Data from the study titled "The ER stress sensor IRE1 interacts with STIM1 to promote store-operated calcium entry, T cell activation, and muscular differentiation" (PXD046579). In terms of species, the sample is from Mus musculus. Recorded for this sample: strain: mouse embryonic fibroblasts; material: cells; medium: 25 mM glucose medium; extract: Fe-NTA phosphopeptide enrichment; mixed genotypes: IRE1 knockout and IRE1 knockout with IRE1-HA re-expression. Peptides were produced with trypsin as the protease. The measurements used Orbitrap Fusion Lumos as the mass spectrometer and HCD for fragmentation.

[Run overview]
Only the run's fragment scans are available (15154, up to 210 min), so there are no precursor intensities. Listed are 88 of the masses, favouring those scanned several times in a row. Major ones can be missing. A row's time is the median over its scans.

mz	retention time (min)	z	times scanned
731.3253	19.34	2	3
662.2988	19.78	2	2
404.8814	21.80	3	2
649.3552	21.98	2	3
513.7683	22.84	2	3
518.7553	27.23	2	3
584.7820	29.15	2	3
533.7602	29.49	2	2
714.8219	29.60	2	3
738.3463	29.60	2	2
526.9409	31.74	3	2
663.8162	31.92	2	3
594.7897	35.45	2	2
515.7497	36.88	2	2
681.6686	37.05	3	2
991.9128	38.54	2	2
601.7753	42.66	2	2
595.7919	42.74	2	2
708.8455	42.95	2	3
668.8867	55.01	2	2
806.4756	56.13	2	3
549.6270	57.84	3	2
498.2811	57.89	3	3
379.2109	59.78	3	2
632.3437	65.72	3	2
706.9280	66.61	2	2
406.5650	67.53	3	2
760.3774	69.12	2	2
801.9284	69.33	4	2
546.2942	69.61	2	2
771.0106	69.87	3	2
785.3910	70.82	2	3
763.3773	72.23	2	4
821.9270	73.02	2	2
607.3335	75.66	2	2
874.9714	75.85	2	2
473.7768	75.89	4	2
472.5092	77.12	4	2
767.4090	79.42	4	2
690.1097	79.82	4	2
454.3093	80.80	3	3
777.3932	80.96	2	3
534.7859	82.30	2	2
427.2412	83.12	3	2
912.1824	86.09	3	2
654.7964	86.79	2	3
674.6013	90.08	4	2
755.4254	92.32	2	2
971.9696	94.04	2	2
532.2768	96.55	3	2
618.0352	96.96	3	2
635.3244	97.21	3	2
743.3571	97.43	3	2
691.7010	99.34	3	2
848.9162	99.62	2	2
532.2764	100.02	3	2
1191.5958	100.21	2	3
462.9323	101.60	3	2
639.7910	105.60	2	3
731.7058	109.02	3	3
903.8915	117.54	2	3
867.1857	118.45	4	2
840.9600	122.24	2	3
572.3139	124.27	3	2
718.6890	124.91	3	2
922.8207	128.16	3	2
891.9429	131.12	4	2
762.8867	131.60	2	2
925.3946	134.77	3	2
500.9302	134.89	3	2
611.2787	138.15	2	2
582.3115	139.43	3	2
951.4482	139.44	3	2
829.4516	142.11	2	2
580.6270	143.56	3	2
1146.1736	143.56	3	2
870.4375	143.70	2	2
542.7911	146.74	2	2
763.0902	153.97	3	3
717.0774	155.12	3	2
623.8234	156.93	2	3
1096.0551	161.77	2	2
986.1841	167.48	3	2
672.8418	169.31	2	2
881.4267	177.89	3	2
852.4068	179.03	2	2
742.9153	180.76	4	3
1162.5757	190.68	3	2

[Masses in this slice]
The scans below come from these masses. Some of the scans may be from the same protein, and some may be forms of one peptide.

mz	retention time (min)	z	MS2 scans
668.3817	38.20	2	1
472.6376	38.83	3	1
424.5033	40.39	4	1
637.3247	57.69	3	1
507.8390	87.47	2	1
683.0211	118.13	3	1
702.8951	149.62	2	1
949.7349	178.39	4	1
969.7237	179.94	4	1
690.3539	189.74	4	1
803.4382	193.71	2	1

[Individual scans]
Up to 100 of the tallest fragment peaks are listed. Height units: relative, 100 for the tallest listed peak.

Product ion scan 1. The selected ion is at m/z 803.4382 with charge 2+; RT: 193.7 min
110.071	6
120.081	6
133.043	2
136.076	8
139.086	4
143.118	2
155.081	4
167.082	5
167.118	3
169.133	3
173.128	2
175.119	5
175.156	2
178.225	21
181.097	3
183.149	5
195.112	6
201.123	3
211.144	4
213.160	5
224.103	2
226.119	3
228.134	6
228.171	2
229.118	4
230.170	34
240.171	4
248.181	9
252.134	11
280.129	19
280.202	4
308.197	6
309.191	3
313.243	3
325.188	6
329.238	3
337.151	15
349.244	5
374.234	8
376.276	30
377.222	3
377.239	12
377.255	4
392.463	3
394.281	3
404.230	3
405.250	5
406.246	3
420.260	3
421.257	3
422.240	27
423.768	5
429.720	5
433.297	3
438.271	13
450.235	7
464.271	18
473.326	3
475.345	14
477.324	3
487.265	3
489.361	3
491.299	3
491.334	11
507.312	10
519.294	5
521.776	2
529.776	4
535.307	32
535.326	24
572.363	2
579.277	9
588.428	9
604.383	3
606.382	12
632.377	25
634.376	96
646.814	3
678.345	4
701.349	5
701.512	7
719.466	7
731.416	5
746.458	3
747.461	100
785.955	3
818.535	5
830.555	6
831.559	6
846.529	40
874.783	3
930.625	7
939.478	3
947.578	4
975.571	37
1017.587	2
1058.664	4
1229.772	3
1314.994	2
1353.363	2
Best match: [+42.0106]-AS[+79.9663]PGIEVELLVK[+229.1629] 0.90
Protein: Up-regulator of cell proliferation (Urgcp, Q5NCI0)
Peaks accounted for: 376.276 [y1], 475.345 [y2], 588.428 [y3], 701.512 [y4], 830.555 [y5], 1058.664 [y7], 606.382 [y9-NH3 2+], 280.129 [b3-H3PO4], 337.151 [b4-H3PO4], 450.235 [b5-H3PO4], 579.277 [b6-H3PO4], 678.345 [b7-H3PO4], 230.170 [intact tag], 831.559 [y5 iso1]

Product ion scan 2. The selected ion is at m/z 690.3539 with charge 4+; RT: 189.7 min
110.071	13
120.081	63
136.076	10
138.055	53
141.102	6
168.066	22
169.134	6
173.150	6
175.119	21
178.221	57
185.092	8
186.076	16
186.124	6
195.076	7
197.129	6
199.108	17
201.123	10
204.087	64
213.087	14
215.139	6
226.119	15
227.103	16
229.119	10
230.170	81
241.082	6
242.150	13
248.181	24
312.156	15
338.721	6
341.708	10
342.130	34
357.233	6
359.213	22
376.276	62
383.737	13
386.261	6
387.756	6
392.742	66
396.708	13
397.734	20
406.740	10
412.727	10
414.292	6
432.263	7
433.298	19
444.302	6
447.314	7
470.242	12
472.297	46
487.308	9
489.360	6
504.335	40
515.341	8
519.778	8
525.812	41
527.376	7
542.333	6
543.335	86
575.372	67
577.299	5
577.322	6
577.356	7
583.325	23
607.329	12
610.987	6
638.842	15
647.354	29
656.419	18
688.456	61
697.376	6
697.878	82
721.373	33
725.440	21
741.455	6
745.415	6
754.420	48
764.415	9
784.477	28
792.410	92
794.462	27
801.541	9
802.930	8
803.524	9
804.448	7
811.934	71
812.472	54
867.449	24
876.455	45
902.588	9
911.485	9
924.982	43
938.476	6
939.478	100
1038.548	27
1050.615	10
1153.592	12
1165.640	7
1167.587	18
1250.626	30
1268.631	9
Best match: [+229.1629]-ELALSS[+79.9663]PEDLTQDFEELK[+229.1629]R 0.55 / [+229.1629]-ELALS[+79.9663]SPEDLTQDFEELK[+229.1629]R 0.40
Protein: Microtubule-associated protein 1A (Map1a, Q9QYR6)
Peaks accounted for under the best match: 175.119 [y1], 387.756 [y4 2+], 1050.615 [y6], 525.812 [y6 2+], 1165.640 [y7], 583.325 [y7 2+], 647.354 [y8 2+], 697.878 [y9 2+], 754.420 [y10 2+], 811.934 [y11 2+], 876.455 [y12 2+], 924.982 [y13 2+], 359.213 [b1], 472.297 [b2], 543.335 [b3], 656.419 [b4], 638.842 [y8-NH3 2+], 745.415 [y10-H2O 2+], 802.930 [y11-H2O 2+], 867.449 [y12-H2O 2+], 725.440 [b5-H2O], 812.472 [b6-H3PO4], 1153.592 [b9-H3PO4], 444.302 [a2], 515.341 [a3], 342.130 [int PED], 120.081 [Imm-F], 230.170 [intact tag]

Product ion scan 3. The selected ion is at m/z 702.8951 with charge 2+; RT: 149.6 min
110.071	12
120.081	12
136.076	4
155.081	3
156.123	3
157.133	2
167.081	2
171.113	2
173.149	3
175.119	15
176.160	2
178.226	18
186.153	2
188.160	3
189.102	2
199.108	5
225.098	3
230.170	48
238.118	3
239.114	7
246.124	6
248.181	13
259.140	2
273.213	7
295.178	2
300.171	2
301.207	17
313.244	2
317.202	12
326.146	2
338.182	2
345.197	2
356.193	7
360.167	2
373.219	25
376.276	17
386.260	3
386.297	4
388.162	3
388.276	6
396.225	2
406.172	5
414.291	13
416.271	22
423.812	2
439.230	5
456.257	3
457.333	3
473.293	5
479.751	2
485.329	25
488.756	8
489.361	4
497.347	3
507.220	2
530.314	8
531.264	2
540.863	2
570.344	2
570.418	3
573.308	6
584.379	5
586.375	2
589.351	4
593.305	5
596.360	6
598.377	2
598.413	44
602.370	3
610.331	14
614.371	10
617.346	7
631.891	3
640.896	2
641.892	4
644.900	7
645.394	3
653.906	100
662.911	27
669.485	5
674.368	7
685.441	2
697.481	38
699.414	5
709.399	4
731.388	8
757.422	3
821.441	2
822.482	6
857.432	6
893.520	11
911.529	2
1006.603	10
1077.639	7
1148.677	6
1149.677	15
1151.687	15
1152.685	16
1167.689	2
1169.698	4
Best match: [+229.1629]-ALALVPGT[+79.9663]PTR 0.99
Protein: Microtubule-associated protein 1A (Map1a, Q9QYR6)
Peaks accounted for: 175.119 [y1], 373.219 [y3], 301.207 [b1], 414.291 [b2], 485.329 [b3], 598.413 [b4], 697.481 [b5], 259.140 [y2-NH3], 356.193 [y3-NH3], 456.257 [y4-H3PO4], 610.331 [y6-H3PO4], 709.399 [y7-H3PO4], 822.482 [y8-H3PO4], 893.520 [y9-H3PO4], 1006.603 [y10-H3PO4], 273.213 [a1], 386.297 [a2], 457.333 [a3], 570.418 [a4], 669.485 [a5], 653.906 [prec-H3PO4 2+], 155.081 [int PG], 171.113 [int PT-CO], 199.108 [int PT], 230.170 [intact tag]

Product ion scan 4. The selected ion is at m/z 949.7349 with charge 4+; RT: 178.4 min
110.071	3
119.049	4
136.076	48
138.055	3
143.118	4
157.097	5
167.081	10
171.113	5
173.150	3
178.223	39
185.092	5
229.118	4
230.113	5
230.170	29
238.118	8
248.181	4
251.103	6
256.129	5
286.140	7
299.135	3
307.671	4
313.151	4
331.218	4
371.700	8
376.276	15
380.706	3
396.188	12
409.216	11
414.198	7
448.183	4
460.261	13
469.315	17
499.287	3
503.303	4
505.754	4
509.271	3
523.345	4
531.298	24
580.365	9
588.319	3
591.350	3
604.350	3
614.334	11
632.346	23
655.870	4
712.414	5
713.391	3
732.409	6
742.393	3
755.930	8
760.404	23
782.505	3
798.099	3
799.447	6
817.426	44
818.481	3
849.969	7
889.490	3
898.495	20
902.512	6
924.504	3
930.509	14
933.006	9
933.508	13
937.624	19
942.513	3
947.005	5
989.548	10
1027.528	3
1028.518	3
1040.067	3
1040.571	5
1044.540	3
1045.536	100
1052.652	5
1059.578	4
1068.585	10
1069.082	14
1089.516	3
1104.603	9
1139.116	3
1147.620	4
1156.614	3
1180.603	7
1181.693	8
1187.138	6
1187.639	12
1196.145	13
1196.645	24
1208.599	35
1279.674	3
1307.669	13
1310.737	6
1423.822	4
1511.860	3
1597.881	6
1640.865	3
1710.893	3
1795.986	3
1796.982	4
Best match: [+229.1629]-TEATQGLDYVPSAGTIS[+79.9663]PTSSLEEDK[+229.1629]GFK[+229.1629] 0.99
Protein: Microtubule-associated protein 1A (Map1a, Q9QYR6)
Peaks accounted for: 376.276 [y1], 523.345 [y2], 580.365 [y3], 937.624 [y4], 469.315 [y4 2+], 1052.652 [y5], 1181.693 [y6], 591.350 [y6 2+], 1310.737 [y7], 655.870 [y7 2+], 1423.822 [y8], 712.414 [y8 2+], 755.930 [y9 2+], 1597.881 [y10], 799.447 [y10 2+], 849.969 [y11 2+], 1795.986 [y12], 898.495 [y12 2+], 331.218 [b1], 460.261 [b2], 531.298 [b3], 632.346 [b4], 760.404 [b5], 817.426 [b6], 930.509 [b7], 1045.536 [b8], 1208.599 [b9], 1307.669 [b10], 889.490 [y12-H2O 2+], 933.006 [y13-H3PO4 2+], 989.548 [y14-H3PO4 2+], 1040.067 [y15-H3PO4 2+], 1068.585 [y16-H3PO4 2+], 1147.620 [y18-H3PO4 2+], 1196.145 [y19-H3PO4 2+], 614.334 [b4-H2O], 742.393 [b5-H2O], 1027.528 [b8-H2O], 1028.518 [b8-NH3], 503.303 [a3], 604.350 [a4], 732.409 [a5], 902.512 [a7], 1180.603 [a9], 1279.674 [a10], 143.118 [int GL-CO], 157.097 [int PS-CO], 167.081 [int PS-H2O], 171.113 [int GL], 185.092 [int PS], 229.118 [int LD], 230.113 [int TQ], 238.118 [int PSA-H2O], 256.129 [int PSA], 286.140 [int GLD], 313.151 [int PSAG], 414.198 [int QGLD], 136.076 [Imm-Y], 230.170 [intact tag], 933.508 [y13-H3PO4 2+ iso1], 1040.571 [y15-H3PO4 2+ iso1], 1069.082 [y16-H3PO4 2+ iso1], 1196.645 [y19-H3PO4 2+ iso1], 1796.982 [y12 iso1]

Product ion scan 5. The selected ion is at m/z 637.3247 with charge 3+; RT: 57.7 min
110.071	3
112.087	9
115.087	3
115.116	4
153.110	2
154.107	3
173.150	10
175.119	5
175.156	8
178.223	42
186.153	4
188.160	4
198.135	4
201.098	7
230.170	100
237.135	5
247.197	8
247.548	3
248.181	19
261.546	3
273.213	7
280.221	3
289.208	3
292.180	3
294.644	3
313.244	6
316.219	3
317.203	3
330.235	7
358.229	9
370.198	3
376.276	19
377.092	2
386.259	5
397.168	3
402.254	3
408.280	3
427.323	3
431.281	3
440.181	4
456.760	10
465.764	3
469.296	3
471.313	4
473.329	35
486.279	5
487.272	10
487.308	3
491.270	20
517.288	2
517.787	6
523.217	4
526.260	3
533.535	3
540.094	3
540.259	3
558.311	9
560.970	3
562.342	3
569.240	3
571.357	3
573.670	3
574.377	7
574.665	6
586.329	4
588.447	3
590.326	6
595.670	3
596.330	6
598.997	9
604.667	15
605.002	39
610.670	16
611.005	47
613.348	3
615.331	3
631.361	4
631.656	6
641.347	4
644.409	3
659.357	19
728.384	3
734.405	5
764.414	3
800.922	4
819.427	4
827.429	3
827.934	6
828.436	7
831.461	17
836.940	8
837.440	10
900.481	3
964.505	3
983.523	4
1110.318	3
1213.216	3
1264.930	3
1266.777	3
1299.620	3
Best match: [+229.1629]-QEATPRS[+79.9663]PC[+57.0215]TPK[+229.1629] 0.98
Protein: Microtubule-associated protein 1A (Map1a, Q9QYR6)
Peaks accounted for: 376.276 [y1], 473.329 [y2], 574.377 [y3], 734.405 [y4], 831.461 [y5], 358.229 [b1], 487.272 [b2], 558.311 [b3], 659.357 [b4], 456.760 [b6 2+], 540.259 [b7 2+], 900.481 [y6-H3PO4], 641.347 [b4-H2O], 491.270 [b7-H3PO4 2+], 330.235 [a1], 631.361 [a4], 604.667 [prec-H3PO4 3+], 631.656 [prec-NH3 3+], 112.087 [Imm-R-NH3], 230.170 [intact tag]

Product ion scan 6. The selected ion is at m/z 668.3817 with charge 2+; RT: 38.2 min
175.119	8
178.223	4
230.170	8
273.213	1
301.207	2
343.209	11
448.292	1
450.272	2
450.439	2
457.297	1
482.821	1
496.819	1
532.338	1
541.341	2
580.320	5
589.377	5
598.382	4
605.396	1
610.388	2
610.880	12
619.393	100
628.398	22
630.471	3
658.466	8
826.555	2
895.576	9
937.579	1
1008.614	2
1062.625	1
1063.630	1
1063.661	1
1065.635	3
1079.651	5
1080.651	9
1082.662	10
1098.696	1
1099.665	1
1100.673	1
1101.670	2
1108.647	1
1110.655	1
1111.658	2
Best match: [+229.1629]-AK[+229.1629]PAS[+79.9663]PAR 0.99
Protein: Microtubule-associated protein 1A (Map1a, Q9QYR6)
Peaks accounted for: 175.119 [y1], 343.209 [y3], 301.207 [b1], 658.466 [b2], 826.555 [b4], 580.320 [y6-H3PO4], 937.579 [y7-H3PO4], 895.576 [b5-H3PO4], 448.292 [b5-H3PO4 2+], 496.819 [b6-H3PO4 2+], 1063.661 [b7-H3PO4], 532.338 [b7-H3PO4 2+], 273.213 [a1], 630.471 [a2], 619.393 [prec-H3PO4 2+], 230.170 [intact tag]

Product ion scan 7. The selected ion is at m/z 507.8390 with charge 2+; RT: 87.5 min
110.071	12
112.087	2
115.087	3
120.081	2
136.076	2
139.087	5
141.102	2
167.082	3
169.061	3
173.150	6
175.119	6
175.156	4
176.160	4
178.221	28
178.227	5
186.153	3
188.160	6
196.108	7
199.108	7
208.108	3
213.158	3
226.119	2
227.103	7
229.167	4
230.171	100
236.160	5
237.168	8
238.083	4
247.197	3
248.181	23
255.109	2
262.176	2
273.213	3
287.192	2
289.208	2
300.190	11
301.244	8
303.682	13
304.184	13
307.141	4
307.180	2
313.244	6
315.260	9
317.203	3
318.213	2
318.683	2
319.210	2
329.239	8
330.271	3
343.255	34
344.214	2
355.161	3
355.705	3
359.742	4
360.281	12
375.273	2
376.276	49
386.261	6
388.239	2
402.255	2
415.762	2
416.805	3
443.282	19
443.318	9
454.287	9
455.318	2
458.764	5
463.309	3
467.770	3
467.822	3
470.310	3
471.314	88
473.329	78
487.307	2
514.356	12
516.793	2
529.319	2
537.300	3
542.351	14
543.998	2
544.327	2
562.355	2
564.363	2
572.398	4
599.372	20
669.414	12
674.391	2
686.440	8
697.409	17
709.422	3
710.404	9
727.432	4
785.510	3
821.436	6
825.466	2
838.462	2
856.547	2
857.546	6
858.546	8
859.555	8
Best match: none found

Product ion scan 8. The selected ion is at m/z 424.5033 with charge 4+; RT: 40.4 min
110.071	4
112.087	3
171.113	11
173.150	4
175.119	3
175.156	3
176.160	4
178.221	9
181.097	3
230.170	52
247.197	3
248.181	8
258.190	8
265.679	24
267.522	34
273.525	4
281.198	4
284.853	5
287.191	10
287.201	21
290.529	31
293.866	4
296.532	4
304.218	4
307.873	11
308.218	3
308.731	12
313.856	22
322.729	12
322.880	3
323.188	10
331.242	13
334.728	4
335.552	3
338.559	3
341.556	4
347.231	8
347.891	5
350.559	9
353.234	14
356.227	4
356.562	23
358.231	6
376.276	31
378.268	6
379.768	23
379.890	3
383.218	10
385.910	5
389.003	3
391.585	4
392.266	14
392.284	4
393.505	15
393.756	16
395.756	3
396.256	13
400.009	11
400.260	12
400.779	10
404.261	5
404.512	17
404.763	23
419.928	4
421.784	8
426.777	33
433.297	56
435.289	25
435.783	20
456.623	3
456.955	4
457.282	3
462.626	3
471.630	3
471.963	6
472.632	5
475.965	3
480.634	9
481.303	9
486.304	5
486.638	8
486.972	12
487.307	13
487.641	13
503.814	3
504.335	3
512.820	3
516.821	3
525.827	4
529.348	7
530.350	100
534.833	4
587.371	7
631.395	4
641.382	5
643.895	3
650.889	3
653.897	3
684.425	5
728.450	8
Best match: [+229.1629]-GK[+229.1629]RS[+79.9663]PTPGK[+229.1629] 0.99
Protein: Microtubule-associated protein 1A (Map1a, Q9QYR6)
Peaks accounted for: 376.276 [y1], 433.297 [y2], 530.350 [y3], 265.679 [y3 2+], 631.395 [y4], 728.450 [y5], 287.191 [b1], 322.729 [b2 2+], 400.779 [b3 2+], 267.522 [b3 3+], 323.188 [b4 3+], 392.266 [b3-NH3 2+], 435.289 [b4-H3PO4 2+], 400.009 [prec-H3PO4 4+], 112.087 [Imm-R-NH3], 230.170 [intact tag], 400.260 [prec-H3PO4 4+ iso1]

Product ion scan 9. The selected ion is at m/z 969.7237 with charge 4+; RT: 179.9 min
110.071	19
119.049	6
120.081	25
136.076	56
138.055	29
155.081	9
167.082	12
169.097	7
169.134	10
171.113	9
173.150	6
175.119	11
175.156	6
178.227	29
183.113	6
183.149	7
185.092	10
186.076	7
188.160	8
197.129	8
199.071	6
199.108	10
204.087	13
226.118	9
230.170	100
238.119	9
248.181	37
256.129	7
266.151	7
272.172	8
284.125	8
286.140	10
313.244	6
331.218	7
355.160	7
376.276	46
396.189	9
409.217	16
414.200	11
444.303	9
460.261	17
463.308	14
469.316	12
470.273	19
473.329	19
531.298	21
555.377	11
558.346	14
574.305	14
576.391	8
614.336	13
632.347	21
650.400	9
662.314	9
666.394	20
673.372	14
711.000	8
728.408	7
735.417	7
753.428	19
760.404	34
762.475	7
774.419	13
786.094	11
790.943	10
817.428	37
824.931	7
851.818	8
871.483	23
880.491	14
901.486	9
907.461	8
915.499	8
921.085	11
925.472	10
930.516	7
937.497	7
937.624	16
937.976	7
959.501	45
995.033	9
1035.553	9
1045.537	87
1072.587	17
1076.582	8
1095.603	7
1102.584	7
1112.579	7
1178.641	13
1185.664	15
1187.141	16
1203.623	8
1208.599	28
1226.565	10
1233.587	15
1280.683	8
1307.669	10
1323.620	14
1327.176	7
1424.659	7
Best match: [+229.1629]-TEATQGLDYVPS[+79.9663]AGTIS[+79.9663]PTSSLEEDK[+229.1629]GFK[+229.1629] 0.25 / [+229.1629]-TEATQGLDYVPSAGT[+79.9663]IS[+79.9663]PTSSLEEDK[+229.1629]GFK[+229.1629] 0.15 / [+229.1629]-TEATQGLDYVPSAGTIS[+79.9663]PTS[+79.9663]SLEEDK[+229.1629]GFK[+229.1629] 0.10 / [+229.1629]-TEATQGLDYVPSAGTIS[+79.9663]PT[+79.9663]SSLEEDK[+229.1629]GFK[+229.1629] 0.10
Protein: Microtubule-associated protein 1A (Map1a, Q9QYR6), if the peptide is right
Peaks accounted for under the best match: 376.276 [y1], 937.624 [y4], 469.316 [y4 2+], 331.218 [b1], 460.261 [b2], 531.298 [b3], 632.347 [b4], 760.404 [b5], 817.428 [b6], 930.516 [b7], 1045.537 [b8], 1208.599 [b9], 1307.669 [b10], 614.336 [b4-H2O], 286.140 [int GLD], 414.200 [int QGLD], 120.081 [Imm-F], 136.076 [Imm-Y], 230.170 [intact tag]

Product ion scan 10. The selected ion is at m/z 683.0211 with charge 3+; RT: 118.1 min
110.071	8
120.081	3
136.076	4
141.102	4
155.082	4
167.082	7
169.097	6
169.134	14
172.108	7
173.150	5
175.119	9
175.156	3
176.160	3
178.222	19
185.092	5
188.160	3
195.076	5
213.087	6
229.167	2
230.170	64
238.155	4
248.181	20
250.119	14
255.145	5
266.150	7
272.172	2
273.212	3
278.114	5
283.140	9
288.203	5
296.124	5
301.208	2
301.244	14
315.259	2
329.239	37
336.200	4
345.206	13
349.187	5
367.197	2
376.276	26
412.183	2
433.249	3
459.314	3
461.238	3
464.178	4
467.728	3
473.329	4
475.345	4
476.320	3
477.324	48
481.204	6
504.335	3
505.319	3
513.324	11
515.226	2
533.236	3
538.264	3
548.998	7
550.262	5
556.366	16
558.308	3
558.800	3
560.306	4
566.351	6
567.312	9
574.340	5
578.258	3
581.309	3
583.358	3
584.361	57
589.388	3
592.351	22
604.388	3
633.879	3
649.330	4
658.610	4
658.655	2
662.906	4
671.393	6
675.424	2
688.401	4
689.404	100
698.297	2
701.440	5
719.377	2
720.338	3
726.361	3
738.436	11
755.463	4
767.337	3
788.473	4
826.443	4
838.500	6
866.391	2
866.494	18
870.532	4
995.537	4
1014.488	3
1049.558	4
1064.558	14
Best match: [+229.1629]-VPSAPGQES[+79.9663]PVPDTK[+229.1629] 0.99
Protein: Microtubule-associated protein 1A (Map1a, Q9QYR6)
Peaks accounted for: 376.276 [y1], 477.324 [y2], 592.351 [y3], 689.404 [y4], 345.206 [y4 2+], 788.473 [y5], 329.239 [b1], 513.324 [b3], 584.361 [b4], 738.436 [b6], 866.494 [b7], 995.537 [b8], 459.314 [y2-H2O], 574.340 [y3-H2O], 671.393 [y4-H2O], 336.200 [y4-H2O 2+], 566.351 [b4-H2O], 1064.558 [b9-H3PO4], 301.244 [a1], 556.366 [a4], 838.500 [a7], 141.102 [int AP-CO], 155.082 [int PG], 167.082 [int PS-H2O], 169.097 [int AP], 185.092 [int PS], 213.087 [int PD], 283.140 [int PGQ], 412.183 [int PGQE], 538.264 [int PSAPGQ], 230.170 [intact tag]

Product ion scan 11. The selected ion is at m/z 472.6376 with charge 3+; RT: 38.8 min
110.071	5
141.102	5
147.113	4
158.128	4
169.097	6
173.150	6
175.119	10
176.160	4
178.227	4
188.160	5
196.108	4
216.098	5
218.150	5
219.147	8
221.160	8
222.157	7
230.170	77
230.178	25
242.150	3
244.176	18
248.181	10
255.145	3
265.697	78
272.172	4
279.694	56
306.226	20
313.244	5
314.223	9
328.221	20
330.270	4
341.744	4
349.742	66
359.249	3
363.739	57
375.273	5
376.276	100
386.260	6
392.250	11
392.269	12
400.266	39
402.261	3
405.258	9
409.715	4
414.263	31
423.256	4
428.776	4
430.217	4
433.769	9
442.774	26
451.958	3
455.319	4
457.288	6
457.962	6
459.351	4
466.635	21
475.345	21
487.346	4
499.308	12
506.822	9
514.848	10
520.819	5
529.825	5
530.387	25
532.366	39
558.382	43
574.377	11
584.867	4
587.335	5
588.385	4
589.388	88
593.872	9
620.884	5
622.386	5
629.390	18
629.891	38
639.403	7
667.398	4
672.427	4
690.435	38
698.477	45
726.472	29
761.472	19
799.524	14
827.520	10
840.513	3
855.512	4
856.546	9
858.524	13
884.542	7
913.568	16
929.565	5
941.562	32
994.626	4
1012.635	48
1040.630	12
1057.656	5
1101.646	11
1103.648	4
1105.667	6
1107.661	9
Best match: no confident match

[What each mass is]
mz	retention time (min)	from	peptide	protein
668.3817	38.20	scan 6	[+229.1629]-AK[+229.1629]PAS[+79.9663]PAR	Map1a
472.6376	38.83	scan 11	no label	-
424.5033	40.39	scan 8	[+229.1629]-GK[+229.1629]RS[+79.9663]PTPGK[+229.1629]	Map1a
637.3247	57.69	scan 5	[+229.1629]-QEATPRS[+79.9663]PC[+57.0215]TPK[+229.1629]	Map1a
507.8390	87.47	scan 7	no label	-
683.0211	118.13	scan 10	[+229.1629]-VPSAPGQES[+79.9663]PVPDTK[+229.1629]	Map1a
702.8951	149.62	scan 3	[+229.1629]-ALALVPGT[+79.9663]PTR	Map1a
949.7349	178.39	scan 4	[+229.1629]-TEATQGLDYVPSAGTIS[+79.9663]PTSSLEEDK[+229.1629]GFK[+229.1629]	Map1a
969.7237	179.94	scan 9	[+229.1629]-TEATQGLDYVPS[+79.9663]AGTIS[+79.9663]PTSSLEEDK[+229.1629]GFK[+229.1629] (only a guess)	Map1a, if the peptide is right
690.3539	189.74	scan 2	[+229.1629]-ELALSS[+79.9663]PEDLTQDFEELK[+229.1629]R (site uncertain)	Map1a
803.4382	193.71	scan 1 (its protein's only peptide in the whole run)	[+42.0106]-AS[+79.9663]PGIEVELLVK[+229.1629]	Urgcp (rests on one peptide)

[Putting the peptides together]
- Scans 2, 3, 4, 5, 6, 8 and 10: 7 peptides of Microtubule-associated protein 1A (Map1a, Q9QYR6). These scans cover residues 522-540, 879-907, 1153-1164, 1781-1795, 2175-2185, 2587-2594 and 2600-2608 of its 2776 residues. Scan 9 may belong here too.